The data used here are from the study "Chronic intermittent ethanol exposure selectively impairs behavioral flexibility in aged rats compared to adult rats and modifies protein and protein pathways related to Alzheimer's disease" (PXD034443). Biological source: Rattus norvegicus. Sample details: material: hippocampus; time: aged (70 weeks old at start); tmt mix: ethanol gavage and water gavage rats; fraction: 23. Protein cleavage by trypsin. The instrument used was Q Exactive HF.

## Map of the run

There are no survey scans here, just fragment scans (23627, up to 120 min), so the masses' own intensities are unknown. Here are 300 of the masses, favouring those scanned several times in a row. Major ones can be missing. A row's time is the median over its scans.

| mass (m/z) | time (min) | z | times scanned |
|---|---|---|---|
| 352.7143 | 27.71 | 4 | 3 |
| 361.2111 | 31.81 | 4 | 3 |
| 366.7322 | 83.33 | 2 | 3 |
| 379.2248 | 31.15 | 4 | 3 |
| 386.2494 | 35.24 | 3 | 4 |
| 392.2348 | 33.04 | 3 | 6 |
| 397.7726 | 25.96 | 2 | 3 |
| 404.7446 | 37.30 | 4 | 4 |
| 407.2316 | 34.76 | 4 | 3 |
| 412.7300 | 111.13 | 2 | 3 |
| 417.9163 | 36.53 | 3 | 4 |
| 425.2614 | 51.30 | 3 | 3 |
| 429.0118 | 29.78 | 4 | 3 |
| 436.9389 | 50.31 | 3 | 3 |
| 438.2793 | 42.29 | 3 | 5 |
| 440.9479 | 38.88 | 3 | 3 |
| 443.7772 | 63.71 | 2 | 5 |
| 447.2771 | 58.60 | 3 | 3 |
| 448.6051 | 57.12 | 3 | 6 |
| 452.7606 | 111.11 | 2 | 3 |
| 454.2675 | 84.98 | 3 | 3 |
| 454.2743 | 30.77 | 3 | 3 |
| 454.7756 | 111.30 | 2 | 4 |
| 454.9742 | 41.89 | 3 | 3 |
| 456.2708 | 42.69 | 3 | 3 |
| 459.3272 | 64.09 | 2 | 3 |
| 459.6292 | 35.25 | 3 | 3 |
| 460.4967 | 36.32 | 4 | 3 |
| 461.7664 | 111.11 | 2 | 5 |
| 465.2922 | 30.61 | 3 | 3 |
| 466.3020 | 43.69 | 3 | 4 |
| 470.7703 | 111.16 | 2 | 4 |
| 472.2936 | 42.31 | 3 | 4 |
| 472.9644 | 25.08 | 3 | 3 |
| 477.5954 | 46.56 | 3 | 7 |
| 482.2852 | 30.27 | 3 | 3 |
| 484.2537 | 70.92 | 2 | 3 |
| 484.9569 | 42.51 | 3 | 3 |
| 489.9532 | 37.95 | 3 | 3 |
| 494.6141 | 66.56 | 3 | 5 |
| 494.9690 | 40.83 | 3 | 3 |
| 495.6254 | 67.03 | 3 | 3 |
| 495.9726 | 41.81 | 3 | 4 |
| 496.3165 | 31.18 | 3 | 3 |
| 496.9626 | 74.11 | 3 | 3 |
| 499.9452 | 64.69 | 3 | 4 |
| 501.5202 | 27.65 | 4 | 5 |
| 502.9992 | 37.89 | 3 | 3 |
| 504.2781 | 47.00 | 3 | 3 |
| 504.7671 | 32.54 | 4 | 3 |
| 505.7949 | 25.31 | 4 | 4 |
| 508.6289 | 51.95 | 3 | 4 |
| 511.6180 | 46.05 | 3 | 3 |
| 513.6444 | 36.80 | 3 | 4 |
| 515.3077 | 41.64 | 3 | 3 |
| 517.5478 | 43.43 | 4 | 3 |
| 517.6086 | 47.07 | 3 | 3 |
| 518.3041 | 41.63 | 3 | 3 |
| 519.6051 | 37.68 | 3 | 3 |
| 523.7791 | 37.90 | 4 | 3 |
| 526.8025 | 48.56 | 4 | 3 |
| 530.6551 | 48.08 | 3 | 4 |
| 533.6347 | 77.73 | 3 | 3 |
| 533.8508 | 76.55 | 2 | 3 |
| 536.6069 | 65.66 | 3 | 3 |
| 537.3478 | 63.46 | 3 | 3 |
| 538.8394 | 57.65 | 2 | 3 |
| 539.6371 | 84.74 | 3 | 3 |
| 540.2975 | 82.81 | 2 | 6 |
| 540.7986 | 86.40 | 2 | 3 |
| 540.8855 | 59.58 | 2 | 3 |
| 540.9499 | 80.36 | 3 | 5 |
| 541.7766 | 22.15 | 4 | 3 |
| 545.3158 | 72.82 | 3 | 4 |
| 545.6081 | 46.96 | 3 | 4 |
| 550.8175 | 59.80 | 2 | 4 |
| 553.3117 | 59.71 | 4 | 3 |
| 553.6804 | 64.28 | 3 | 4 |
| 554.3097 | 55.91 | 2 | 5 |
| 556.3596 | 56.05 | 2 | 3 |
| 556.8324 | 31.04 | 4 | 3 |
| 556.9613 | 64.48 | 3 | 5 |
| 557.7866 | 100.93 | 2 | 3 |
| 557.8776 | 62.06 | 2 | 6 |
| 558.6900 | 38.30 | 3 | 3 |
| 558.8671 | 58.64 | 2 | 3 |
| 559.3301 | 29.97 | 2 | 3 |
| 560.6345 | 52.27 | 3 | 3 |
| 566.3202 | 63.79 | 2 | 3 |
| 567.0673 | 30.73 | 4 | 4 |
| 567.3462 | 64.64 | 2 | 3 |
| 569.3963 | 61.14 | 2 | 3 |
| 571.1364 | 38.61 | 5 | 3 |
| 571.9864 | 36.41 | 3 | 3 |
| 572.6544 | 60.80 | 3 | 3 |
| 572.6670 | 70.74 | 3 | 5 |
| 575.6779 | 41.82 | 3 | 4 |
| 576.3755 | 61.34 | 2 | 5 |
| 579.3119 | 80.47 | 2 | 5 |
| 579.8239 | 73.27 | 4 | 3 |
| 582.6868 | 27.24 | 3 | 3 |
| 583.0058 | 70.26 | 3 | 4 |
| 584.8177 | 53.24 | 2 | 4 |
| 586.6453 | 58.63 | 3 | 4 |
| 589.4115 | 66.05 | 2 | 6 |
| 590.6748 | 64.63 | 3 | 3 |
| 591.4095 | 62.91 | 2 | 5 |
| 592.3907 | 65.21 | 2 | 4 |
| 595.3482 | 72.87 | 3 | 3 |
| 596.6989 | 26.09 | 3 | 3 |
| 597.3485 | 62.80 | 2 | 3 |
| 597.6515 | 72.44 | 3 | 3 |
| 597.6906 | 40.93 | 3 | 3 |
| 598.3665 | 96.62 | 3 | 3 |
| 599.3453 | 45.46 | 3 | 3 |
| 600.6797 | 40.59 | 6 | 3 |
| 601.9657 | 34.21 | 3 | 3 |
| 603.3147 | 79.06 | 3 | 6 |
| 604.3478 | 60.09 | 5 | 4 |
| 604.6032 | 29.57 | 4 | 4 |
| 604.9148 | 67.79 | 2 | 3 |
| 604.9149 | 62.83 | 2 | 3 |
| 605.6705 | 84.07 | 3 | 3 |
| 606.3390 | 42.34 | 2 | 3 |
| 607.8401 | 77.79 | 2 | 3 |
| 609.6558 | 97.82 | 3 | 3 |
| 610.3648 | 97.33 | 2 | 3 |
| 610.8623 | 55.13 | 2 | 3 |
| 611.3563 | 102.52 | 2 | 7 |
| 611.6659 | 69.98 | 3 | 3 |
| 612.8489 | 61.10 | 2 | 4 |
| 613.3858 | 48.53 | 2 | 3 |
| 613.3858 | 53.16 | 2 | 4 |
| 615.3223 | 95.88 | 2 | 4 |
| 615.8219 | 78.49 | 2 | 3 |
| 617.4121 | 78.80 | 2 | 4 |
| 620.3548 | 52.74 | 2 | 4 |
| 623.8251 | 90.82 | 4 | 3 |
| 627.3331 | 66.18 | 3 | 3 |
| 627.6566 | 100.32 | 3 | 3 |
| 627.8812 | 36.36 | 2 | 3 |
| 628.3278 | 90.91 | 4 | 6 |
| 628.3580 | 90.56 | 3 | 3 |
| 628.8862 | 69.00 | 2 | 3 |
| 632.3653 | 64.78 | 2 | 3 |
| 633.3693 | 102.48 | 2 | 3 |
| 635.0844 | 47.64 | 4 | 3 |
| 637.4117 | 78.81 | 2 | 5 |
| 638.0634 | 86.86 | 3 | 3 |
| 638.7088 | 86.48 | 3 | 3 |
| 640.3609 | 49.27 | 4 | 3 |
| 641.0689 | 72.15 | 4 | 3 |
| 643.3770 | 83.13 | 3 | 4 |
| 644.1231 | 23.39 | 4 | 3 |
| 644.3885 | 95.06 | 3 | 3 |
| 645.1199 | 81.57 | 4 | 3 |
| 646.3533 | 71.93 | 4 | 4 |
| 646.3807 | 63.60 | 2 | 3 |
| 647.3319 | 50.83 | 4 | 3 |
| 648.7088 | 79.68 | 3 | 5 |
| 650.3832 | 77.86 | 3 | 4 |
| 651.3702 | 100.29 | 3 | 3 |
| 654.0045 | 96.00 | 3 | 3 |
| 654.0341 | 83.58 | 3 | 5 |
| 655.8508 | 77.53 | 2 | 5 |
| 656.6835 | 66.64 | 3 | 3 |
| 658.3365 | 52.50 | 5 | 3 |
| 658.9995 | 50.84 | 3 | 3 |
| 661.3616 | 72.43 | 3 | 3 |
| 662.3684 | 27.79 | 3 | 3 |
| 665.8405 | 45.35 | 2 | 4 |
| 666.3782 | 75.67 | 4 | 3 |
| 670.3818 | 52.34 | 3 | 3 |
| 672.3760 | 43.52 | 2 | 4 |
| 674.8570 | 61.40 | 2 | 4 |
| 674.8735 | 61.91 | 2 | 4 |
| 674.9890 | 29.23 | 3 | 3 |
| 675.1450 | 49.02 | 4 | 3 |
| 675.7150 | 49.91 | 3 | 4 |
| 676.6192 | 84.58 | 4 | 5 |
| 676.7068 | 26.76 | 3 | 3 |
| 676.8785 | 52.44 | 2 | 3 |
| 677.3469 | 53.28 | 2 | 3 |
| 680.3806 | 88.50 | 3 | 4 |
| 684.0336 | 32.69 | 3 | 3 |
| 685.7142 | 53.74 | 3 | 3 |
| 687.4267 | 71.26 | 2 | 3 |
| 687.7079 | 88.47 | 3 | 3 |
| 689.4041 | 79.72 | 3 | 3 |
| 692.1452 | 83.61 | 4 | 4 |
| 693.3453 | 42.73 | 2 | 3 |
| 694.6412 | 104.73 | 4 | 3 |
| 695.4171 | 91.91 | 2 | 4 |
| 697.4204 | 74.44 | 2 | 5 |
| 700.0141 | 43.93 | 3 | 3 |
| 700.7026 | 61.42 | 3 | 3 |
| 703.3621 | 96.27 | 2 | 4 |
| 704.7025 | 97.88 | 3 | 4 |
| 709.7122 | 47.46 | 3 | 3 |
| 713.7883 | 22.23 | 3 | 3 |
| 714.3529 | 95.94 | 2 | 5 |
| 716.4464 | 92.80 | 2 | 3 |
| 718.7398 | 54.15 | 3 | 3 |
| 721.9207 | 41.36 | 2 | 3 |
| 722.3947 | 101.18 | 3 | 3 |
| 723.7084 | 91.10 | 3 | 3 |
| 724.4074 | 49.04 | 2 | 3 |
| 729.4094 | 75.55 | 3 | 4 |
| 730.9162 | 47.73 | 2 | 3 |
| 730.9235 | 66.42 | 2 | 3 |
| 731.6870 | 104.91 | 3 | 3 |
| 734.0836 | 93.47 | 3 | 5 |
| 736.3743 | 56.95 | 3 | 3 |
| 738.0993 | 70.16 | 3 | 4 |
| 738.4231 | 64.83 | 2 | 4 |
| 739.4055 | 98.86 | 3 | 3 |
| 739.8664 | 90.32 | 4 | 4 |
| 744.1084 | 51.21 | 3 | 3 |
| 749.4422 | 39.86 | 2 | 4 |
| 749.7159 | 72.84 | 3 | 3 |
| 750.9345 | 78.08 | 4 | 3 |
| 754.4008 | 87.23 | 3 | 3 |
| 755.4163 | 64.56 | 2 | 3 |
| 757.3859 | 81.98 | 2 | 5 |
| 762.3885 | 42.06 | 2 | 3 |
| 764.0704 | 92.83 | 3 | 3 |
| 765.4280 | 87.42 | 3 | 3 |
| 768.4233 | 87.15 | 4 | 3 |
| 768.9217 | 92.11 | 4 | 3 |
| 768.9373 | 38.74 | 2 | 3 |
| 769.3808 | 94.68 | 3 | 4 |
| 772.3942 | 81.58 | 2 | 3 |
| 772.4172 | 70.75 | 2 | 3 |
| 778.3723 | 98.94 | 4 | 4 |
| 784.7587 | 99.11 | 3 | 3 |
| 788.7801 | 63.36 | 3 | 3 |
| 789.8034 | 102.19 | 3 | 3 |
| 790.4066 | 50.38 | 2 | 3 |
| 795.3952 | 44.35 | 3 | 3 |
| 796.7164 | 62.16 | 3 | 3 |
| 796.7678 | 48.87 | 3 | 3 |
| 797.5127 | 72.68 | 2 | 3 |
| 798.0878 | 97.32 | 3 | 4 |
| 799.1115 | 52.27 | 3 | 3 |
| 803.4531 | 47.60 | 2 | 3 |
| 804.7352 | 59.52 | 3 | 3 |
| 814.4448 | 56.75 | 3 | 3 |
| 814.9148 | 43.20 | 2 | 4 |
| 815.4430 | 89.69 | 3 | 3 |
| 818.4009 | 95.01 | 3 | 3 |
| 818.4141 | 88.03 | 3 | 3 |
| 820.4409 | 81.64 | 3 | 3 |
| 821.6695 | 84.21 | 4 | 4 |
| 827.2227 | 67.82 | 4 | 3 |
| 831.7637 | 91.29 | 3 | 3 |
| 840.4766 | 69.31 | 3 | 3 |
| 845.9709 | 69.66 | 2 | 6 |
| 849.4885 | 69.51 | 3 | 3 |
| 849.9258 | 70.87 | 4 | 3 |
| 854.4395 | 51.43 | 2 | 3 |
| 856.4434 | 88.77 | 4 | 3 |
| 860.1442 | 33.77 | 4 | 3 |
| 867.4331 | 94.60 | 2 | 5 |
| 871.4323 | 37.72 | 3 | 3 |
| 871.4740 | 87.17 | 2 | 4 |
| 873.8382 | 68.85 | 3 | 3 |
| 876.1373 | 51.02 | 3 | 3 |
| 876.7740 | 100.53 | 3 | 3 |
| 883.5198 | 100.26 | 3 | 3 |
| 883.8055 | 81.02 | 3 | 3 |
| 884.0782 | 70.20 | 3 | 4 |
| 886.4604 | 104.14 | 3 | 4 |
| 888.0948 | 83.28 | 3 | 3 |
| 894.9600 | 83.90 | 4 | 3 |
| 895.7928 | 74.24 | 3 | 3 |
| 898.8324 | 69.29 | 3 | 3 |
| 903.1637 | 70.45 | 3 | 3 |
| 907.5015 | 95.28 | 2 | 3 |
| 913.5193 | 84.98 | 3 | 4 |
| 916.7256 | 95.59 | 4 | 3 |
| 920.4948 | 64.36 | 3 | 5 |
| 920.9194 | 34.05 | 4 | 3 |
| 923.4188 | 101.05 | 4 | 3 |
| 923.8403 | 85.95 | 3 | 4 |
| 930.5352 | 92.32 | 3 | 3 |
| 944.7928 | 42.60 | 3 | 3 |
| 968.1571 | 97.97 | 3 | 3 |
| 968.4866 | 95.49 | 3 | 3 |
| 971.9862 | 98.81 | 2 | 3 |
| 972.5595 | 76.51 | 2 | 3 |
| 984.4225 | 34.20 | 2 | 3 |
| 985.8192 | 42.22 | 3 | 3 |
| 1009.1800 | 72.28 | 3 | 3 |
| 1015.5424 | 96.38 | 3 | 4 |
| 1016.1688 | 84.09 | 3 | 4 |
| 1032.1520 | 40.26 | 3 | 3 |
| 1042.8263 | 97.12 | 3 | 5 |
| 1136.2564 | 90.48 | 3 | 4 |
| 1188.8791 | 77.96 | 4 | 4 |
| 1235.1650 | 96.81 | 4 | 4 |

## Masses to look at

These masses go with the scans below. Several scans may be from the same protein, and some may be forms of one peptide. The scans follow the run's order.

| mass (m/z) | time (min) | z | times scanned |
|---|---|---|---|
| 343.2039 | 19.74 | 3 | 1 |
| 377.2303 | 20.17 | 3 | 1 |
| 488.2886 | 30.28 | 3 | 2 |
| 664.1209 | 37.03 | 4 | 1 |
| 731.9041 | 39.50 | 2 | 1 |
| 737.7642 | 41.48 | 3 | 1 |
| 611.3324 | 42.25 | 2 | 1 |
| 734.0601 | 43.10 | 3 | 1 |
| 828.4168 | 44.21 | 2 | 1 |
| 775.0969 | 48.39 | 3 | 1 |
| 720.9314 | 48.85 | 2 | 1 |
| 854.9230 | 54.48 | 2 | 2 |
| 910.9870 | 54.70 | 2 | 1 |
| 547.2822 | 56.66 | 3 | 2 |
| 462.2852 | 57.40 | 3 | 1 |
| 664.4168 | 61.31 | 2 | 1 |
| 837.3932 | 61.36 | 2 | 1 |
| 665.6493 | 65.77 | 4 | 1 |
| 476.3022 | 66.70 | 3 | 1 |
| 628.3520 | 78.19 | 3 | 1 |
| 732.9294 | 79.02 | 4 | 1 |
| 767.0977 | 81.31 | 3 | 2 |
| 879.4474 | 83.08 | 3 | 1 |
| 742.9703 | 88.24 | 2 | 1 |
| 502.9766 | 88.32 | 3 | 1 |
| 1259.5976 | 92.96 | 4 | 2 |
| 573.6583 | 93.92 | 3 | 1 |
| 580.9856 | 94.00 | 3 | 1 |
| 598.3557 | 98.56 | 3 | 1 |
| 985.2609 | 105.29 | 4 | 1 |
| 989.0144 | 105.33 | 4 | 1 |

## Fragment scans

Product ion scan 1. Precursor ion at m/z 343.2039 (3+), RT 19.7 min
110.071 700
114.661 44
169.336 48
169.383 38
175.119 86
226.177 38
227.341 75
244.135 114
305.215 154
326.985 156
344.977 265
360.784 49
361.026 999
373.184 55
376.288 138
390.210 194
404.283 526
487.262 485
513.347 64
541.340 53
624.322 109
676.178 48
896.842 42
Potential peptides: unidentified

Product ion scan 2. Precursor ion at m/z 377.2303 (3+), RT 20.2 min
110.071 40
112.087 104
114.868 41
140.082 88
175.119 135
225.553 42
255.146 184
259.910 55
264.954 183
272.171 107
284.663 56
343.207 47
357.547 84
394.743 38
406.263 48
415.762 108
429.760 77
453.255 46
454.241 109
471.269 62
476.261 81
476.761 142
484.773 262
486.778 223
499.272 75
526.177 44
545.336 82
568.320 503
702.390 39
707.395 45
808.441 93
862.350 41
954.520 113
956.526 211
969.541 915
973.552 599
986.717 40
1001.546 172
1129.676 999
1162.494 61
Potential peptides:
#1 [TMTpro]-TRPQAPR (0.99)
Protein: Endoplasmic reticulum junction formation protein lunapark (Lnpk, A6HMC2)
Matched peaks: 1129.68 (precursor), 568.32 (y(5)), 255.15 (y(2)-NH3), 175.12 (y(1)), 454.24 (y(4)-NH3), 272.17 (y(2)), 112.09 (immonium R-NH3), 545.34 (b(2)-NH3), 429.76 (b(5)²⁺), 471.27 (y(4)), 284.66 (y(5)²⁺), 406.26 (b(1)), 343.21 (y(3)), 453.26 (y(4)-H2O), 707.40 (y(6)-NH3)

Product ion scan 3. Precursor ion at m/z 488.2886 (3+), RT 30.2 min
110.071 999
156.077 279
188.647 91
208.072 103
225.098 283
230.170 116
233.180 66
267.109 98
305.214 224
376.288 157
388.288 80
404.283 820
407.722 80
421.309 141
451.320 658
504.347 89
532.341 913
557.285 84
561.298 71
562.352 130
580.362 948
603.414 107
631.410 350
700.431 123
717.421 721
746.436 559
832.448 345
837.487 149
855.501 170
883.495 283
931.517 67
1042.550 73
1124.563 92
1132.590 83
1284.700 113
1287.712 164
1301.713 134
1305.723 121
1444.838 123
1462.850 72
Potential peptides:
#1 [TMTpro]-VQVN[Deamidated]HEK[TMTpro] (0.99)
Protein: Hexokinase-1 (Hk1, P05708)
Matched peaks: 110.07 (immonium H), 580.36 (y(2)), 532.34 (b(2)), 404.28 (b(1)), 717.42 (y(3)), 451.32 (y(1)), 746.44 (b(4)), 631.41 (b(3)), 832.45 (y(4)), 883.50 (b(5)), 305.21 (tag ion), 855.50 (a(5)), 376.29 (a(1)), 562.35 (y(2)-H2O), 603.41 (a(3)), 267.11 (internal HE), 504.35 (a(2)), 407.72 (y(4)-H2O²⁺), 1042.55 (y(6)-NH3), 1462.85 (precursor), 931.52 (y(5))

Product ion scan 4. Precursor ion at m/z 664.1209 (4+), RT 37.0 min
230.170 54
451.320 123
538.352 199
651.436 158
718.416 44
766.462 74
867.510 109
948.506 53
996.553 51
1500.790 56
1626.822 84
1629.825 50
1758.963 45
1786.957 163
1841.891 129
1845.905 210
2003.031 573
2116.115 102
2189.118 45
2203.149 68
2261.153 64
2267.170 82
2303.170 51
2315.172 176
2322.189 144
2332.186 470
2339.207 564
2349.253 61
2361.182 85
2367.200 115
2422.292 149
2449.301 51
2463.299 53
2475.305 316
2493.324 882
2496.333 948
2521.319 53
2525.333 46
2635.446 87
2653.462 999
Potential peptides:
#1 [TMTpro]-RQETENK[TMTpro]YETDLSK[TMTpro] (0.99)
Protein: SH3 and multiple ankyrin repeat domains protein 2 (Shank2, Q9QX74)
Matched peaks: 2653.46 (precursor), 2003.03 (b(11)), 538.35 (y(2)), 1786.96 (b(9)), 651.44 (y(3)), 451.32 (y(1)), 867.51 (y(5)), 2116.12 (b(12)), 766.46 (y(4)), 2203.15 (b(13)), 948.51 (b(5)), 996.55 (y(6)), 1758.96 (a(9)), 718.42 (b(3))

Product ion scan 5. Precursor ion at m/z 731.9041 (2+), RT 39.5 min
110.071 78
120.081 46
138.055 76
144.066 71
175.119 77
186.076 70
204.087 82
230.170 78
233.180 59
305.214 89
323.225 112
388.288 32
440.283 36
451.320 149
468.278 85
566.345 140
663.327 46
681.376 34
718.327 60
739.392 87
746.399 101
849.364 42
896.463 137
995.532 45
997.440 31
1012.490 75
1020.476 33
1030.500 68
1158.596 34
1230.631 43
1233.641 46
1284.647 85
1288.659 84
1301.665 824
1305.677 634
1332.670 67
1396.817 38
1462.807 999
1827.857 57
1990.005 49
Potential peptides:
#1 [TMTpro]-SIPDGSEK[TMTpro] plus a sodium ion in place of a proton (+21.982 Da), site not determined (0.30)
#2 none of these (0.70)
Protein: Hexokinase-1 (Hk1, P05708), if the peptide is right
Matched peaks: 1462.81 (precursor), 451.32 (y(1)), 305.21 (tag ion), 739.39 (b(4)), 1012.49 (b(7))

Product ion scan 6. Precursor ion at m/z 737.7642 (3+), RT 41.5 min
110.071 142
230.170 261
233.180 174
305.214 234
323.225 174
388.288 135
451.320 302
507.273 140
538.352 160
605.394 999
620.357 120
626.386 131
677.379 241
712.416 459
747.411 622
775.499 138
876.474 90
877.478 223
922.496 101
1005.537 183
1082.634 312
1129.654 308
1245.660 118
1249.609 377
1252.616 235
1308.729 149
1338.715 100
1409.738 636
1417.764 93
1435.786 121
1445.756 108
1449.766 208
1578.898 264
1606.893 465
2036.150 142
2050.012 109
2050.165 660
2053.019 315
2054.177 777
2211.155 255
Potential peptides:
#1 [TMTpro]-EESK[TMTpro]PEQGLPGK[TMTpro] (0.99)
Protein: phosphatidate phosphatase (Lpin1, A6HAS6)
Matched peaks: 605.39 (y(3)), 747.41 (b(8)²⁺), 1606.89 (b(9)), 1082.63 (b(4)), 1129.65 (y(8)), 451.32 (y(1)), 1578.90 (a(9)), 305.21 (tag ion), 1308.73 (b(6)), 775.50 (y(5))
Likely also present: [TMTpro]-SDIGAQQSGM[Oxidation]SLSSSK[TMTpro] [z=3] - 507.27 (b(2)), 538.35 (y(2)), 620.36 (b(3)), 677.38 (b(4)), 712.42 (y(4)), 876.47 (b(6))

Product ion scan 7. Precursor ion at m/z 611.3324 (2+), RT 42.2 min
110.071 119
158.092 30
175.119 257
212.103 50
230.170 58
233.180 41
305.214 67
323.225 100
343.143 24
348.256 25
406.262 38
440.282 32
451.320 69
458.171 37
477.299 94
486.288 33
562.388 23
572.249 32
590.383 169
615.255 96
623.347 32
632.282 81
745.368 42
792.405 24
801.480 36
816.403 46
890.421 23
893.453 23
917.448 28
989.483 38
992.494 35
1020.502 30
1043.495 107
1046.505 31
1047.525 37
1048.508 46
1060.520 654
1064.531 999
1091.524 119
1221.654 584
Potential peptides:
#1 [TMTpro]-TALPNMDR (0.90)
#2 [TMTpro]-TAIPNMDR (0.10)
I/L variants: identical fragment masses.
Protein: Cadherin 11 (Cdh11, F1MAH6) (or a close relative)
Matched peaks, assuming the first: 1221.65 (precursor), 175.12 (y(1)), 590.38 (b(3)), 615.26 (y(5)-NH3), 477.30 (b(2)), 632.28 (y(5)), 305.21 (tag ion), 816.40 (y(7)), 745.37 (y(6)), 406.26 (b(1)), 458.17 (internal PNMD), 801.48 (b(5)), 158.09 (y(1)-NH3), 343.14 (internal PNM), 562.39 (a(3))

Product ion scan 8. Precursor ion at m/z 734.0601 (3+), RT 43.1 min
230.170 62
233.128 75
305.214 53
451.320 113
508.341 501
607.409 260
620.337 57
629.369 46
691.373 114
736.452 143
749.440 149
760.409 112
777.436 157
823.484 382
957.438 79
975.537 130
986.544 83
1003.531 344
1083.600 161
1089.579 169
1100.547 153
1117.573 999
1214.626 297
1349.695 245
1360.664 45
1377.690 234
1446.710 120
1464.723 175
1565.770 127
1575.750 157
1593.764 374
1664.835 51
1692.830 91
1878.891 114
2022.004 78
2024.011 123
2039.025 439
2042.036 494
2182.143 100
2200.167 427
Potential peptides:
#1 [TMTpro]-RGQMPENPYSEVGK[TMTpro] (0.99)
Protein: SH3 and multiple ankyrin repeat domains protein 2 (Shank2, Q9QX74)
Matched peaks: 1117.57 (b(7)), 508.34 (y(2)), 2200.17 (precursor), 823.48 (y(5)), 1593.76 (b(11)), 1003.53 (b(6)), 1214.63 (b(8)), 607.41 (y(3)), 1349.70 (a(9)), 1377.69 (b(9)), 1464.72 (b(10)), 1089.58 (a(7)), 1083.60 (y(7)), 1575.75 (b(11)-H2O), 777.44 (b(4)), 1100.55 (b(7)-NH3), 749.44 (a(4)), 736.45 (y(4)), 975.54 (a(6)), 1565.77 (a(11)), 1446.71 (b(10)-H2O), 451.32 (y(1)), 760.41 (b(4)-NH3), 1692.83 (b(12)), 986.54 (y(6)), 305.21 (tag ion), 1664.84 (y(12)-H2O), 629.37 (b(3)-NH3), 1360.66 (b(9)-NH3)

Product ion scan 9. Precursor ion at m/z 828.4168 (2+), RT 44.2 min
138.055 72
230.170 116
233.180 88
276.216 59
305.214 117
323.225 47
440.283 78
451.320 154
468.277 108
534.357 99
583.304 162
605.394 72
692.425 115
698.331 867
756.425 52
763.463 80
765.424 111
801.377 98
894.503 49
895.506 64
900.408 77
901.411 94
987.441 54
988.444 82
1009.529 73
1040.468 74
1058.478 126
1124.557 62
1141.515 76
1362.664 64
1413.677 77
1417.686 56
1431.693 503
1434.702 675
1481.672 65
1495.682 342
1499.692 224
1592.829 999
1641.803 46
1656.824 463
Potential peptides:
#1 [TMTpro]-YDDMASAM[Oxidation]K[TMTpro] (0.99)
Protein: 14-3-3 protein eta (Ywhah, P68511)
Matched peaks: 698.33 (b(3)), 583.30 (b(2)), 451.32 (y(1)), 1058.48 (b(7)), 305.21 (tag ion), 692.43 (y(4)-CH4SO), 468.28 (b(1)), 534.36 (y(2)-CH4SO), 763.46 (y(5)-CH4SO), 440.28 (a(1)), 900.41 (b(5)), 1141.52 (b(8)-CH4SO), 1040.47 (b(7)-H2O), 1009.53 (y(7)-CH4SO), 605.39 (y(3)-CH4SO), 1124.56 (y(8)-CH4SO), 987.44 (b(6)), 756.43 (y(4)), 894.50 (y(6)-CH4SO)

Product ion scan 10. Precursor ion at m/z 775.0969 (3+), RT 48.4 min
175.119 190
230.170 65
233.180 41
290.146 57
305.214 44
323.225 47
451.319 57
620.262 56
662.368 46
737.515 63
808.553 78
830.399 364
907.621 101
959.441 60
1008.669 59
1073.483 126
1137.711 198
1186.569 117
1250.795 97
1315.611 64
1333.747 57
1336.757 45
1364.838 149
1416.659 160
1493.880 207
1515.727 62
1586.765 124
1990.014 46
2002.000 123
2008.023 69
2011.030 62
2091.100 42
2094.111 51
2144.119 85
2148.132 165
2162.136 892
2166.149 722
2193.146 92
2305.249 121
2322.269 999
Potential peptides:
#1 [TMTpro]-K[TMTpro]AVTELNEPLSNEDR (0.99)
Protein: 14-3-3 protein eta (Ywhah, P68511)
Matched peaks: 830.40 (y(7)), 1493.88 (b(8)), 1137.71 (b(5)), 175.12 (y(1)), 1416.66 (y(12)), 1364.84 (b(7)), 1073.48 (y(9)), 1586.77 (y(14)), 1186.57 (y(10)), 907.62 (b(3)), 1250.80 (b(6)), 808.55 (b(2)), 1315.61 (y(11)), 737.52 (b(1)), 1515.73 (y(13)), 959.44 (y(8)), 1008.67 (b(4)), 290.15 (y(2)), 620.26 (y(5)), 305.21 (tag ion)

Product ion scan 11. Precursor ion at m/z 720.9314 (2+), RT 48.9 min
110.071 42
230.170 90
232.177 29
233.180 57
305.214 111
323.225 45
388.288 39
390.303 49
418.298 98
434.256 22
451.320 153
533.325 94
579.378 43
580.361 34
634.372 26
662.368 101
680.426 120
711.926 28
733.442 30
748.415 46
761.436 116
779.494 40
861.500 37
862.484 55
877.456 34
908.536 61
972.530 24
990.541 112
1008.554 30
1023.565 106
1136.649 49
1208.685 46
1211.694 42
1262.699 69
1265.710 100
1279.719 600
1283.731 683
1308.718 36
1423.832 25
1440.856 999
Potential peptides:
#1 [TMTpro]-IDEVTQK[TMTpro] (0.99)
Protein: HAUS augmin-like complex, subunit 7 (Haus7, A0A0G2JYQ1)
Matched peaks: 1440.86 (precursor), 451.32 (y(1)), 680.43 (y(3)), 761.44 (b(4)), 990.54 (b(6)), 305.21 (tag ion), 1023.57 (y(6)), 662.37 (b(3)), 418.30 (b(1)), 533.33 (b(2)), 908.54 (y(5)), 862.48 (b(5)), 390.30 (a(1)), 579.38 (y(2)), 779.49 (y(4)), 733.44 (a(4)), 711.93 (precursor-H2O²⁺), 634.37 (a(3)), 972.53 (b(6)-H2O)

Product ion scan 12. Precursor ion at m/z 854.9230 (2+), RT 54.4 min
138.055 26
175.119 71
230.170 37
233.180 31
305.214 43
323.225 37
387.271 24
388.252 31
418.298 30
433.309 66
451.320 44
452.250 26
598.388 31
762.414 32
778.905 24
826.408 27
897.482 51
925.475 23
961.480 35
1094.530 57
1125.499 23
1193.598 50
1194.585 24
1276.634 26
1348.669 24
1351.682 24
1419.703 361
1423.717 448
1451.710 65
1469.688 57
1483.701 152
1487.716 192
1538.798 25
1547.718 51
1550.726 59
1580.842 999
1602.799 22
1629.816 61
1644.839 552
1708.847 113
Potential peptides:
#1 [TMTpro]-M[Oxidation]VSGMYM[Oxidation]GELVR (0.85)
#2 [TMTpro]-M[Oxidation]VSGM[Oxidation]YMGELVR (0.05)
Localization is not certain.
Protein: Hexokinase-1 (Hk1, P05708)
Matched peaks, assuming the first: 1708.85 (precursor), 175.12 (y(1)), 1094.53 (y(10)-CH4SO), 1193.60 (y(11)-CH4SO), 305.21 (tag ion), 762.41 (b(5)-CH4SO), 826.41 (b(5)), 452.25 (b(1)), 387.27 (y(3)), 925.48 (b(6)-CH4SO)

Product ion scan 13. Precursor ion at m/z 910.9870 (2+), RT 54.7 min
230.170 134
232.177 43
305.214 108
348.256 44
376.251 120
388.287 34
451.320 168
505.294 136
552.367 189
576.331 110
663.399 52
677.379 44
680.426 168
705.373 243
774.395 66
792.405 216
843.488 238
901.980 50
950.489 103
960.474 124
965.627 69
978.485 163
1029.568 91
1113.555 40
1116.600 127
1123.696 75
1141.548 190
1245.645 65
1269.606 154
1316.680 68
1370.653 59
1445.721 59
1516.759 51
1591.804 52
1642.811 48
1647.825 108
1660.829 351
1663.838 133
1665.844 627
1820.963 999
Potential peptides:
#1 [TMTpro]-AEAESWYQTK[TMTpro] (0.99)
Protein: Keratin, type II cytoskeletal 6A (KRT6A, P02538, Homo sapiens) (or a close relative), a common contaminant
Matched peaks: 1820.96 (precursor), 705.37 (b(4)), 843.49 (y(4)), 792.41 (b(5)), 1141.55 (b(7)), 552.37 (y(2)), 680.43 (y(3)), 451.32 (y(1)), 978.49 (b(6)), 1269.61 (b(8)), 505.29 (b(2)), 1116.60 (y(6)), 960.47 (b(6)-H2O), 376.25 (b(1)), 576.33 (b(3)), 305.21 (tag ion), 950.49 (a(6)), 1029.57 (y(5)), 1316.68 (y(8)), 774.40 (b(5)-H2O), 1245.65 (y(7)), 1445.72 (y(9)), 1370.65 (b(9)), 663.40 (y(3)-NH3), 901.98 (precursor-H2O²⁺), 348.26 (a(1)), 677.38 (a(4)), 1113.56 (a(7))

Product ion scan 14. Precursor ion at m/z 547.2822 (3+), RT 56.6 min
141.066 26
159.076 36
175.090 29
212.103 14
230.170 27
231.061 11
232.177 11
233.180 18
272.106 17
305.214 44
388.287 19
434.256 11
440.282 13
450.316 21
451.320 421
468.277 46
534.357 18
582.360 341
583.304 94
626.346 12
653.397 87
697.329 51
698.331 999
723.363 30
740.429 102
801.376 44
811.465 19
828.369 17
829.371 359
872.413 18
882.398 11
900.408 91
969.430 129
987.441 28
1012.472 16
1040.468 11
Against scan 9, this peptide measures about 15.99 Da lighter. The peaks in common include that scan's b(1), b(2), b(3), b(5), b(6) and y(1). Moved by the same mass: that scan's y(4) to 740.43.
Potential peptides:
#1 [TMTpro]-YDDMASAMK[TMTpro] (0.99)
Protein: 14-3-3 protein eta (Ywhah, P68511)
Matched peaks: 698.33 (b(3)), 451.32 (y(1)), 829.37 (b(4)), 582.36 (y(2)), 969.43 (b(6)-H2O), 740.43 (y(4)), 583.30 (b(2)), 900.41 (b(5)), 653.40 (y(3)), 468.28 (b(1)), 801.38 (a(4)), 305.21 (tag ion), 159.08 (internal AS), 987.44 (b(6)), 141.07 (internal AS-H2O), 811.47 (y(5)), 872.41 (a(5)), 440.28 (a(1)), 231.06 (internal DD), 1040.47 (b(7)-H2O), 882.40 (b(5)-H2O)

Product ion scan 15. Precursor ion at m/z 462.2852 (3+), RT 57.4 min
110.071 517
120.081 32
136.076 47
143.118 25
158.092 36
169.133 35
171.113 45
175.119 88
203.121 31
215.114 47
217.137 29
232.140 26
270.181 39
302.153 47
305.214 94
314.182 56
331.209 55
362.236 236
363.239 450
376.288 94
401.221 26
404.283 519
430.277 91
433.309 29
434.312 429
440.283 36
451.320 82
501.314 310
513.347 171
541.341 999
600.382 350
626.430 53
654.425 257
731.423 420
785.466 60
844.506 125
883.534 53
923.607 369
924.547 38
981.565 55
Potential peptides:
#1 [TMTpro]-VHLMVAVVGR (0.99)
Protein: Teneurin transmembrane protein 3 (Tenm3, A0ABK0M886)
Matched peaks: 541.34 (b(2)), 404.28 (b(1)), 110.07 (immonium H), 731.42 (y(7)), 600.38 (y(6)), 501.31 (y(5)), 654.43 (b(3)), 513.35 (a(2)), 844.51 (y(8)), 305.21 (tag ion), 376.29 (a(1)), 430.28 (y(4)), 175.12 (y(1)), 785.47 (b(4)), 314.18 (y(3)-NH3), 331.21 (y(3)), 981.57 (y(9)), 626.43 (a(3)), 215.11 (y(2)-NH3), 302.15 (internal MVA), 171.11 (internal VA), 270.18 (internal VAV), 158.09 (y(1)-NH3), 232.14 (y(2)), 401.22 (internal MVAV), 143.12 (internal VA-CO)

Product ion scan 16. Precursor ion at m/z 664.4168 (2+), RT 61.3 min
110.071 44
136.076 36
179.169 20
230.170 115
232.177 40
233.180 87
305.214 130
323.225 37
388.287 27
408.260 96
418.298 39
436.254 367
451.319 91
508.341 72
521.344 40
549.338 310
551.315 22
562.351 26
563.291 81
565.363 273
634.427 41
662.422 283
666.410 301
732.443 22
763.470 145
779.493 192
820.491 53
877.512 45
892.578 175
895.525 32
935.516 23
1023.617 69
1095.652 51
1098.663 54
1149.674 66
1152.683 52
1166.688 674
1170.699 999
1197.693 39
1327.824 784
Potential peptides:
#1 [TMTpro]-MLLTGGK[TMTpro] (0.99)
Protein: Protein TANC2 (Tanc2, F1LTE0)
Matched peaks: 1327.82 (precursor), 436.25 (b(1)), 549.34 (b(2)), 666.41 (y(4)), 662.42 (b(3)), 565.36 (y(3)), 779.49 (y(5)), 892.58 (y(6)), 763.47 (b(4)), 305.21 (tag ion), 408.26 (a(1)), 451.32 (y(1)), 508.34 (y(2)), 820.49 (b(5)), 877.51 (b(6)), 634.43 (a(3)), 521.34 (a(2))

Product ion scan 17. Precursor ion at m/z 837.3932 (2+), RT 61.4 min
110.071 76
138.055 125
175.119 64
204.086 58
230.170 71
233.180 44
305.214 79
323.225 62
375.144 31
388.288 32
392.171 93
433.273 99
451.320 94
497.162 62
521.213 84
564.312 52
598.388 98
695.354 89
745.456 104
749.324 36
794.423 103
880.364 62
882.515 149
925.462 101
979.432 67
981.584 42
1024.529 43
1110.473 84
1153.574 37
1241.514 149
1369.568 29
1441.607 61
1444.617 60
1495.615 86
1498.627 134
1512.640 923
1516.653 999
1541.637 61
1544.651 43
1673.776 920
Potential peptides:
#1 [TMTpro]-QMMVMVEEC[Carbamidomethyl]GR (0.99)
Protein: LHFPL tetraspan subfamily member 6 protein (Lhfpl6, Q5BJS2)
Matched peaks: 1673.78 (precursor), 1241.51 (y(10)), 794.42 (b(4)), 925.46 (b(5)), 433.27 (b(1)), 392.17 (y(3)), 695.35 (b(3)), 521.21 (y(4)), 1110.47 (y(9)), 305.21 (tag ion), 979.43 (y(8)), 175.12 (y(1)), 880.36 (y(7)), 564.31 (b(2)), 1024.53 (b(6)), 1153.57 (b(7)), 749.32 (y(6)), 375.14 (y(3)-NH3)

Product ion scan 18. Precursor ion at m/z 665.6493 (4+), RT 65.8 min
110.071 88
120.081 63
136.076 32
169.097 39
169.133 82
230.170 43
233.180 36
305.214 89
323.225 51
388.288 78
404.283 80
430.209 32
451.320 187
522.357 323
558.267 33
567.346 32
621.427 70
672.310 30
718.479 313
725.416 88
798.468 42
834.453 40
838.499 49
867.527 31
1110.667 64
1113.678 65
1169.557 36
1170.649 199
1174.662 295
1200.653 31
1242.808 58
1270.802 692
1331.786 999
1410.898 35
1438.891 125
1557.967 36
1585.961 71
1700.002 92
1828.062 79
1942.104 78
Potential peptides:
#1 [TMTpro]-VYGTIK[TMTpro]PAFNQNPVAK[TMTpro] (0.99)
Protein: SH3 and multiple ankyrin repeat domains protein 2 (Shank2, Q9QX74)
Matched peaks: 1270.80 (b(6)), 522.36 (y(2)), 718.48 (y(4)), 451.32 (y(1)), 1438.89 (b(8)), 1700.00 (b(10)), 305.21 (tag ion), 725.42 (b(4)), 404.28 (b(1)), 1828.06 (b(11)), 1942.10 (b(12)), 1585.96 (b(9)), 621.43 (y(3)), 120.08 (immonium F), 1242.81 (a(6)), 838.50 (b(5)), 169.10 (internal PA), 1557.97 (a(9)), 1410.90 (a(8)), 558.27 (internal PAFNQ), 136.08 (immonium Y), 567.35 (b(2)), 430.21 (internal PAFN), 672.31 (internal PAFNQN)

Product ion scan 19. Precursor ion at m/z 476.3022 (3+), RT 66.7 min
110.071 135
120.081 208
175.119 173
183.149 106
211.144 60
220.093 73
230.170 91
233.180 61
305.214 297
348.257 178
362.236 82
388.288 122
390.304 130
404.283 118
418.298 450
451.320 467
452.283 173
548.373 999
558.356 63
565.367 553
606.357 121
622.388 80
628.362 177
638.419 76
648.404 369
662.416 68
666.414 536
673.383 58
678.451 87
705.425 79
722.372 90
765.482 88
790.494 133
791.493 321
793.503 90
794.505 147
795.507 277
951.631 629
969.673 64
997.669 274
Potential peptides:
#1 [TMTpro]-IFTVNPK[TMTpro] (0.99)
Protein: phosphatidate phosphatase (Lpin1, A6HAS6)
Matched peaks: 548.37 (y(2)), 565.37 (b(2)), 666.41 (b(3)), 451.32 (y(1)), 418.30 (b(1)), 648.40 (b(3)-H2O), 305.21 (tag ion), 120.08 (immonium F), 390.30 (a(1)), 765.48 (b(4)), 638.42 (a(3)), 662.42 (y(3))

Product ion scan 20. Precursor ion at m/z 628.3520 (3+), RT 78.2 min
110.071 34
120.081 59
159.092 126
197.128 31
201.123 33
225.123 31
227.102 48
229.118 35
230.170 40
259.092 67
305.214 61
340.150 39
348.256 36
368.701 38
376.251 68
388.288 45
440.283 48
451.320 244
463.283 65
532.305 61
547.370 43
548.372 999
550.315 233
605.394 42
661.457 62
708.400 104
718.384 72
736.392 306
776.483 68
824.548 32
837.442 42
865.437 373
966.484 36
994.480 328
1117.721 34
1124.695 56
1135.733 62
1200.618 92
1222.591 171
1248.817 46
Potential peptides:
#1 [TMTpro]-ASSWEELDLPK[TMTpro] (0.99)
Protein: Choline O-acetyltransferase (Chat, P32738)
Matched peaks: 548.37 (y(2)), 865.44 (b(5)), 994.48 (b(6)), 736.39 (b(4)), 451.32 (y(1)), 550.32 (b(3)), 1222.59 (b(8)), 159.09 (immonium W), 708.40 (a(4)), 718.38 (b(4)-H2O), 376.25 (b(1)), 776.48 (y(4)), 259.09 (internal EE), 463.28 (b(2)), 661.46 (y(3)), 532.31 (b(3)-H2O), 305.21 (tag ion), 837.44 (a(5)), 966.48 (a(6)), 348.26 (a(1)), 229.12 (internal LD), 201.12 (internal LD-CO)

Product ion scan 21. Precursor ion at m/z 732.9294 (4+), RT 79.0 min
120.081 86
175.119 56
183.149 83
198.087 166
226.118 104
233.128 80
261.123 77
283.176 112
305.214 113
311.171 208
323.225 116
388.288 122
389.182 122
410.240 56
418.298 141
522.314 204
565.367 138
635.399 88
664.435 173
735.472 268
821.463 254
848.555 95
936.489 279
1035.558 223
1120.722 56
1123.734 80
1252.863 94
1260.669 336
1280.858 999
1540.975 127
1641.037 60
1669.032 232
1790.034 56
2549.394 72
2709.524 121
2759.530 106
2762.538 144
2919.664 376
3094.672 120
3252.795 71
Potential peptides:
#1 [TMTpro]-LFVAIK[TMTpro]PYQPQVDGEIPLHR (0.99)
Protein: SH3 and multiple ankyrin repeat domains protein 2 (Shank2, Q9QX74)
Matched peaks: 1280.86 (b(6)), 1260.67 (y(11)), 936.49 (y(8)), 735.47 (b(4)), 821.46 (y(7)), 1669.03 (b(9)), 1035.56 (y(9)), 522.31 (y(4)), 664.44 (b(3)), 418.30 (b(1)), 565.37 (b(2)), 1540.98 (b(8)), 389.18 (internal PYQ), 305.21 (tag ion), 226.12 (internal QP), 848.56 (b(5)), 1252.86 (a(6)), 635.40 (y(5)), 120.08 (immonium F), 233.13 (internal PY-CO), 261.12 (internal PY), 1641.04 (a(9)), 175.12 (y(1))

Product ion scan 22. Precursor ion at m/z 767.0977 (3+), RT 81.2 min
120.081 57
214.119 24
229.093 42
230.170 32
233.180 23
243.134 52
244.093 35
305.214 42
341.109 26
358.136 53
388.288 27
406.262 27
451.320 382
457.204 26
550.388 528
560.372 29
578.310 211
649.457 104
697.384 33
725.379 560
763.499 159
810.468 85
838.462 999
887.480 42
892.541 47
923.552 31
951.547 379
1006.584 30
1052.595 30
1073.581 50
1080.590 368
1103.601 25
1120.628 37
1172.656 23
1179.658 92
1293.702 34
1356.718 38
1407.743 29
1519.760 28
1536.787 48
Potential peptides:
#1 [TMTpro]-TGDFLIEVNNENVVK[TMTpro] (0.99)
Protein: SH3 and multiple ankyrin repeat domains protein 2 (Shank2, Q9QX74)
Matched peaks: 838.46 (b(5)), 725.38 (b(4)), 550.39 (y(2)), 451.32 (y(1)), 951.55 (b(6)), 1080.59 (b(7)), 578.31 (b(3)), 763.50 (y(4)), 649.46 (y(3)), 1179.66 (b(8)), 810.47 (a(5)), 120.08 (immonium F), 358.14 (internal NNE), 243.13 (internal IE), 1536.79 (b(11)), 892.54 (y(5)), 229.09 (internal NN), 305.21 (tag ion), 1120.63 (y(7)), 244.09 (internal NE), 1293.70 (b(9)), 697.38 (a(4)), 923.55 (a(6)), 1006.58 (y(6)), 1052.60 (a(7)), 1407.74 (b(10)), 1519.76 (b(11)-NH3), 406.26 (b(1)), 457.20 (internal EVNN), 1103.60 (y(7)-NH3), 214.12 (internal VN)

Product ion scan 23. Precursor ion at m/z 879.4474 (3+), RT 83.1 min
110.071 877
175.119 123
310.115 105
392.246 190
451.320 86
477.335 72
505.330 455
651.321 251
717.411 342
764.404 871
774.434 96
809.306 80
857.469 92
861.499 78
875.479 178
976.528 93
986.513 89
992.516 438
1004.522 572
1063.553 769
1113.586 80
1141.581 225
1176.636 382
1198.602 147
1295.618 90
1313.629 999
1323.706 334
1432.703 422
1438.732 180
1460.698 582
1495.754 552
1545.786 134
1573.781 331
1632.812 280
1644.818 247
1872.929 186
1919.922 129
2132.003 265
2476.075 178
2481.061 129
Potential peptides:
#1 [TMTpro]-SIPDGTEHGDFLALDLGGTNFR (0.99)
Protein: Hexokinase-1 (Hk1, P05708)
Matched peaks: 1313.63 (b(10)), 110.07 (immonium H), 764.40 (y(7)), 1063.55 (y(10)), 1460.70 (b(11)), 1004.52 (b(7)), 1495.75 (y(14)), 505.33 (b(2)), 992.52 (y(9)), 1432.70 (a(11)), 1176.64 (y(11)), 717.41 (b(4)), 1323.71 (y(12)), 1573.78 (b(12)), 1632.81 (y(15)), 2132.00 (y(20)), 651.32 (y(6)), 1644.82 (b(13)), 1141.58 (b(8)), 392.25 (b(1)), 1872.93 (b(15)), 1438.73 (y(13)), 875.48 (b(6)), 1198.60 (b(9)), 1545.79 (a(12)), 1919.92 (y(18)), 175.12 (y(1)), 310.12 (internal HGD), 774.43 (b(5)), 976.53 (a(7)), 857.47 (b(6)-H2O), 1295.62 (b(10)-H2O), 986.51 (b(7)-H2O), 1113.59 (a(8)), 477.34 (a(2))

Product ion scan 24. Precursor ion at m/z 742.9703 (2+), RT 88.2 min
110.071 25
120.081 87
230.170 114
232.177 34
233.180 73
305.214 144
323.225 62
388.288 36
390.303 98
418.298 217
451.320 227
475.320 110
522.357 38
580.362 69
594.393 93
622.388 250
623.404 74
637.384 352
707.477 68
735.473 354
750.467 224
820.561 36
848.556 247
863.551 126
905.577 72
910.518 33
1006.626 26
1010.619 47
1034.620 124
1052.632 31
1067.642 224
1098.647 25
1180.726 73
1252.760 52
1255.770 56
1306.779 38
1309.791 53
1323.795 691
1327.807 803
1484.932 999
Potential peptides:
#1 [TMTpro]-LGFLLGEK[TMTpro] (0.99)
Protein: Protein TANC2 (Tanc2, F1LTE0)
Matched peaks: 1484.93 (precursor), 735.47 (b(4)), 637.38 (y(3)), 622.39 (b(3)), 848.56 (b(5)), 451.32 (y(1)), 1067.64 (y(7)), 750.47 (y(4)), 418.30 (b(1)), 305.21 (tag ion), 863.55 (y(5)), 1034.62 (b(7)), 475.32 (b(2)), 390.30 (a(1)), 594.39 (a(3)), 120.08 (immonium F), 905.58 (b(6)), 580.36 (y(2)), 707.48 (a(4)), 1010.62 (y(6)), 820.56 (a(5)), 1006.63 (a(7))

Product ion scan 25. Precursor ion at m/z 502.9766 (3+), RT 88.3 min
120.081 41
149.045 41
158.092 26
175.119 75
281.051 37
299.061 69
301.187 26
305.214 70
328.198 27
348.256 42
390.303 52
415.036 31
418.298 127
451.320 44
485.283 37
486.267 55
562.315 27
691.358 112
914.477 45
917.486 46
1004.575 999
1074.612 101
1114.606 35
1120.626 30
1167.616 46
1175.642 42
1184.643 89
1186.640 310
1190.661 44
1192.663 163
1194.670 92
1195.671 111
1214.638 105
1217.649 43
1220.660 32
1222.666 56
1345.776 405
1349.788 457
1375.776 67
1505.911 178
Potential peptides: unidentified

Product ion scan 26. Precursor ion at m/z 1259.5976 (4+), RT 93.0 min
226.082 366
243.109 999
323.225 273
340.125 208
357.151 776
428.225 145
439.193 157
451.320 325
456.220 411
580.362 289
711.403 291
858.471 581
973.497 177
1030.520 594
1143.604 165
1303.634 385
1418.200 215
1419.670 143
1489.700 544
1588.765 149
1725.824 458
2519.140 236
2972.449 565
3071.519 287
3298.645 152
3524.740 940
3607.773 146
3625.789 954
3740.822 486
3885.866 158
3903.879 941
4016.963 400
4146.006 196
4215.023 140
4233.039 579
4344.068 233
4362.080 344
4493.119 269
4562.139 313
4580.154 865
Potential peptides:
#1 [TMTpro]-NQNVSMESEIYDTPENIVHGSGTQLFDHVADC[Carbamidomethyl]LGDFMEK[TMTpro] (0.90)
Protein: Hexokinase-1 (Hk1, P05708)
Matched peaks: 1030.52 (y(6)), 858.47 (y(4)), 1489.70 (y(10)), 1725.82 (y(12)), 1303.63 (y(8)), 451.32 (y(1)), 711.40 (y(3)), 580.36 (y(2)), 973.50 (y(5)), 1143.60 (y(7)), 1588.77 (y(11)), 1419.67 (b(10)-NH3)

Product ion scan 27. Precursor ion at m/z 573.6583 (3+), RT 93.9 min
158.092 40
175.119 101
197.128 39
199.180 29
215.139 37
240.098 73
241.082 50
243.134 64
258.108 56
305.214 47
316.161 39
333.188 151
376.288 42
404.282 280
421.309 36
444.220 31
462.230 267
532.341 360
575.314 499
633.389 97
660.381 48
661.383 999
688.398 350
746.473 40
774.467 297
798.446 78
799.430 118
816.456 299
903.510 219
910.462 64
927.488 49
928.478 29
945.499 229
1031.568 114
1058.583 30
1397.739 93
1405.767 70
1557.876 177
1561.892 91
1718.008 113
Potential peptides:
#1 [TMTpro]-VQELEQLIESAR (0.99)
Protein: Small G protein signaling modulator 1 (Sgsm1, A0A8I6A6E1)
Matched peaks: 661.38 (b(3)), 575.31 (y(5)), 532.34 (b(2)), 688.40 (y(6)), 816.46 (y(7)), 774.47 (b(4)), 404.28 (b(1)), 462.23 (y(4)), 945.50 (y(8)), 903.51 (b(5)), 333.19 (y(3)), 799.43 (y(7)-NH3), 1031.57 (b(6)), 175.12 (y(1)), 633.39 (a(3)), 798.45 (y(7)-H2O), 240.10 (internal QE-H2O), 243.13 (internal EL), 258.11 (internal QE), 927.49 (y(8)-H2O), 305.21 (tag ion), 376.29 (a(1)), 746.47 (a(4)), 158.09 (y(1)-NH3), 316.16 (y(3)-NH3), 215.14 (internal EL-CO), 444.22 (y(4)-H2O), 1058.58 (y(9)), 928.48 (y(8)-NH3)

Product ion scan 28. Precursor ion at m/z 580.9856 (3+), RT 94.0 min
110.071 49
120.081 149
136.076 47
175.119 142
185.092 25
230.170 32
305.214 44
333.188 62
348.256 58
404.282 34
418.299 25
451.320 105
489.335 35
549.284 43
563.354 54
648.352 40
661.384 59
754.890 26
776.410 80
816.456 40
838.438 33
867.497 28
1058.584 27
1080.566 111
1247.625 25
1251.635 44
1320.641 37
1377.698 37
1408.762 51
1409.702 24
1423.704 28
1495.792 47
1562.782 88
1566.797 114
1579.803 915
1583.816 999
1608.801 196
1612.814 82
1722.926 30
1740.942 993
Potential peptides:
#1 [TMTpro]-VQELEQLIESAR with a sodium ion in place of a proton (+21.982 Da); the site is not settled (0.40)
#2 none of these (0.60)
Protein: Small G protein signaling modulator 1 (Sgsm1, A0A8I6A6E1), if the peptide is right
Matched peaks: 1740.94 (precursor), 175.12 (y(1)), 1080.57 (y(9)), 333.19 (y(3)), 661.38 (b(3)), 1408.76 (b(9)), 1495.79 (b(10)), 305.21 (tag ion), 816.46 (y(7)), 1320.64 (y(11)-NH3), 404.28 (b(1))

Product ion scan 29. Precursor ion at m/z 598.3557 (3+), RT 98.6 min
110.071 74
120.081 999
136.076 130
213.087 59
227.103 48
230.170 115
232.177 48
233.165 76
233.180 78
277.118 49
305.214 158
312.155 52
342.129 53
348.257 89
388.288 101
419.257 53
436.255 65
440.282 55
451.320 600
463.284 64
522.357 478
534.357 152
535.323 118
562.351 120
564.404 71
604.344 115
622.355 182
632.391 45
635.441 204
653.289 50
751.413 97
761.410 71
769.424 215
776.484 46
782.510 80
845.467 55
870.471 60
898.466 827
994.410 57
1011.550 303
Potential peptides:
#1 [TMTpro]-MVSFELFLAK[TMTpro] (0.99)
Protein: Spermatogenesis-associated protein 2 (Spata2, Q66HP6)
Matched peaks: 120.08 (immonium F), 898.47 (b(5)), 451.32 (y(1)), 522.36 (y(2)), 1011.55 (b(6)), 769.42 (b(4)), 635.44 (y(3)), 622.36 (b(3)), 305.21 (tag ion), 535.32 (b(2)), 604.34 (b(3)-H2O), 751.41 (b(4)-H2O), 782.51 (y(4)), 436.26 (b(1)), 870.47 (a(5)), 277.12 (internal FE)

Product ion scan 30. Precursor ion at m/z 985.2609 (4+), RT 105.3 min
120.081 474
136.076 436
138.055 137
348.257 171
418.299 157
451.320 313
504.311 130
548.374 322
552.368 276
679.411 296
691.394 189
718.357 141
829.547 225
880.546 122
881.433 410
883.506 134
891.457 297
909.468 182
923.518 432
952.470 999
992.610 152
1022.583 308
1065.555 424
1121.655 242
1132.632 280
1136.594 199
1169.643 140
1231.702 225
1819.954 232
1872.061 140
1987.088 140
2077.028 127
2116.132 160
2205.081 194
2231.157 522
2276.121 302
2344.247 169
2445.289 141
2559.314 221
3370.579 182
Potential peptides:
#1 [TMTpro]-QAFDDAIAELDTLN[Deamidated]EDSYK[TMTpro]DSTLIMQLLR (0.85)
#2 none of these (0.15)
Protein: 14-3-3 protein eta (Ywhah, P68511)
Matched peaks: 952.47 (b(6)), 2231.16 (y(16)), 120.08 (immonium F), 136.08 (immonium Y), 1065.56 (b(7)), 881.43 (b(5)), 1136.59 (b(8)), 2344.25 (y(17)), 2116.13 (y(15)), 2445.29 (y(18)), 1987.09 (y(14)), 1872.06 (y(13)), 504.31 (b(2))

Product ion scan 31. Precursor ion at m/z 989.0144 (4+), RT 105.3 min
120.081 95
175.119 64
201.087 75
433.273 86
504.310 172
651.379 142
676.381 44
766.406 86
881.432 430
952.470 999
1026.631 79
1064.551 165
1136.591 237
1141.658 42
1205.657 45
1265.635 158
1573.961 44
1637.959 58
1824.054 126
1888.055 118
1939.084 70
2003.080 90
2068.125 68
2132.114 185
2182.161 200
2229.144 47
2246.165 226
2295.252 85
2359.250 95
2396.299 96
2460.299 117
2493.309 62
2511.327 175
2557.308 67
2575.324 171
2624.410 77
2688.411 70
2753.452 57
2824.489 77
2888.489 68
Compared with scan 30, this peptide measures about 15.01 Da heavier. The peaks in common include scan 30's b(2), b(5), b(6) and b(8). Shifted by that mass: scan 30's y(16) to 2246.17, y(17) to 2359.25, y(18) to 2460.30.
Potential peptides:
#1 [TMTpro]-QAFDDAIAELDTLNEDSYK[TMTpro]DSTLIM[Oxidation]QLLR (0.99)
Protein: 14-3-3 protein eta (Ywhah, P68511)
Matched peaks: 952.47 (b(6)), 881.43 (b(5)), 1136.59 (b(8)), 2246.17 (y(16)), 2182.16 (y(16)-CH4SO), 2132.11 (y(15)), 2511.33 (y(19)-CH4SO), 504.31 (b(2)), 2575.32 (y(19)), 1265.64 (b(9)), 651.38 (b(3)), 1824.05 (y(13)-CH4SO), 1888.06 (y(13)), 2460.30 (y(18)), 2396.30 (y(18)-CH4SO), 120.08 (immonium F), 2359.25 (y(17)), 2003.08 (y(14)), 433.27 (b(1)), 766.41 (b(4)), 2295.25 (y(17)-CH4SO), 1026.63 (y(9)-CH4SO), 2624.41 (y(20)-CH4SO), 2824.49 (y(22)-CH4SO), 201.09 (internal AE), 2688.41 (y(20)), 1939.08 (y(14)-CH4SO), 2888.49 (y(22)), 2068.13 (y(15)-CH4SO), 2557.31 (y(19)-H2O), 175.12 (y(1)), 1637.96 (y(11)), 2753.45 (y(21)-CH4SO), 2229.14 (y(16)-NH3), 1205.66 (y(10)), 1573.96 (y(11)-CH4SO), 676.38 (y(5)), 1141.66 (y(10)-CH4SO)

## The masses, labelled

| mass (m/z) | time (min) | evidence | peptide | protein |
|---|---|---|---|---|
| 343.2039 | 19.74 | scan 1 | unknown | - |
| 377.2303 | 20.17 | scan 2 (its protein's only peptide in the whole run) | [TMTpro]-TRPQAPR | Lnpk (rests on one peptide) |
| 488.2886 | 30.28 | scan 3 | [TMTpro]-VQVN[Deamidated]HEK[TMTpro] | Hk1 |
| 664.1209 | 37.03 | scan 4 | [TMTpro]-RQETENK[TMTpro]YETDLSK[TMTpro] | Shank2 |
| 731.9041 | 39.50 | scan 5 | [TMTpro]-SIPDGSEK[TMTpro] with a sodium ion in place of a proton (+21.982 Da) (unlocalised) (only a guess) | Hk1, if the peptide is right |
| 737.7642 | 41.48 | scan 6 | [TMTpro]-EESK[TMTpro]PEQGLPGK[TMTpro] | Lpin1 |
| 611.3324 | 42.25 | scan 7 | [TMTpro]-TALPNMDR | Cdh11 (or a close relative) |
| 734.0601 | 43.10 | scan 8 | [TMTpro]-RGQMPENPYSEVGK[TMTpro] | Shank2 |
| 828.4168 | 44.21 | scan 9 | [TMTpro]-YDDMASAM[Oxidation]K[TMTpro] | Ywhah |
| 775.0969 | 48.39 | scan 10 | [TMTpro]-K[TMTpro]AVTELNEPLSNEDR | Ywhah |
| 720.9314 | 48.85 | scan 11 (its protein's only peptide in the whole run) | [TMTpro]-IDEVTQK[TMTpro] | Haus7 (rests on one peptide) |
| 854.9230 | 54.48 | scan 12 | [TMTpro]-M[Oxidation]VSGMYM[Oxidation]GELVR (site uncertain) | Hk1 |
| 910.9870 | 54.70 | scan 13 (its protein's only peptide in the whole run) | [TMTpro]-AEAESWYQTK[TMTpro] | KRT6A of Homo sapiens (or a close relative), a contaminant (rests on one peptide) |
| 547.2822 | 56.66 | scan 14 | [TMTpro]-YDDMASAMK[TMTpro] | Ywhah |
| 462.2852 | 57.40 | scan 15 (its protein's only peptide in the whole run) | [TMTpro]-VHLMVAVVGR | Tenm3 (rests on one peptide) |
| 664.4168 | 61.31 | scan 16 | [TMTpro]-MLLTGGK[TMTpro] | Tanc2 |
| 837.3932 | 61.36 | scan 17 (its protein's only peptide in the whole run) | [TMTpro]-QMMVMVEEC[Carbamidomethyl]GR | Lhfpl6 (rests on one peptide) |
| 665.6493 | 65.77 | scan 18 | [TMTpro]-VYGTIK[TMTpro]PAFNQNPVAK[TMTpro] | Shank2 |
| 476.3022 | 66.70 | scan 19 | [TMTpro]-IFTVNPK[TMTpro] | Lpin1 |
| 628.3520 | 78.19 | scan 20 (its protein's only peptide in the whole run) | [TMTpro]-ASSWEELDLPK[TMTpro] | Chat (rests on one peptide) |
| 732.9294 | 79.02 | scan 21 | [TMTpro]-LFVAIK[TMTpro]PYQPQVDGEIPLHR | Shank2 |
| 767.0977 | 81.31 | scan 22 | [TMTpro]-TGDFLIEVNNENVVK[TMTpro] | Shank2 |
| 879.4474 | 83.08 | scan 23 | [TMTpro]-SIPDGTEHGDFLALDLGGTNFR | Hk1 |
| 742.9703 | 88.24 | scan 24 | [TMTpro]-LGFLLGEK[TMTpro] | Tanc2 |
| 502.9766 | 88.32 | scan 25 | unknown | - |
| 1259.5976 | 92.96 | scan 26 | [TMTpro]-NQNVSMESEIYDTPENIVHGSGTQLFDHVADC[Carbamidomethyl]LGDFMEK[TMTpro] | Hk1 |
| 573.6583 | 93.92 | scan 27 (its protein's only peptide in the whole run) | [TMTpro]-VQELEQLIESAR | Sgsm1 (rests on one peptide) |
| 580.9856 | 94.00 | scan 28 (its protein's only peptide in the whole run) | [TMTpro]-VQELEQLIESAR plus a sodium ion in place of a proton (+21.982 Da), site not determined (only a guess) | Sgsm1, if the peptide is right (rests on one peptide) |
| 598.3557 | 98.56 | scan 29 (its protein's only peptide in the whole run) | [TMTpro]-MVSFELFLAK[TMTpro] | Spata2 (rests on one peptide) |
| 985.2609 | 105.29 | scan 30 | [TMTpro]-QAFDDAIAELDTLN[Deamidated]EDSYK[TMTpro]DSTLIMQLLR | Ywhah |
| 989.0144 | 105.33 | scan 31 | [TMTpro]-QAFDDAIAELDTLNEDSYK[TMTpro]DSTLIM[Oxidation]QLLR | Ywhah |

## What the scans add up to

- Scans 3, 12, 23 and 26: 4 peptides of Hexokinase-1 (Hk1, P05708). These scans cover residues 95-140, 296-307 and 518-539 of its 918 residues. Scan 5 may belong here too.
- Scans 4, 8, 18, 21 and 22: 5 peptides of SH3 and multiple ankyrin repeat domains protein 2 (Shank2, Q9QX74). These scans cover residues 152-171, 303-317, 542-557, 607-620 and 900-913 of its 1474 residues.
- Scans 6 and 19: 2 peptides of phosphatidate phosphatase (Lpin1, A6HAS6). These scans cover residues 649-660 and 901-907 of its 973 residues.
- Scans 9, 10, 14, 30 and 31: 3 peptides of 14-3-3 protein eta (Ywhah, P68511). These scans cover residues 20-42 and 199-227 of its 246 residues.
- Scans 16 and 24: 2 peptides of Protein TANC2 (Tanc2, F1LTE0). These scans cover residues 8-14 and 94-101 of its 1992 residues.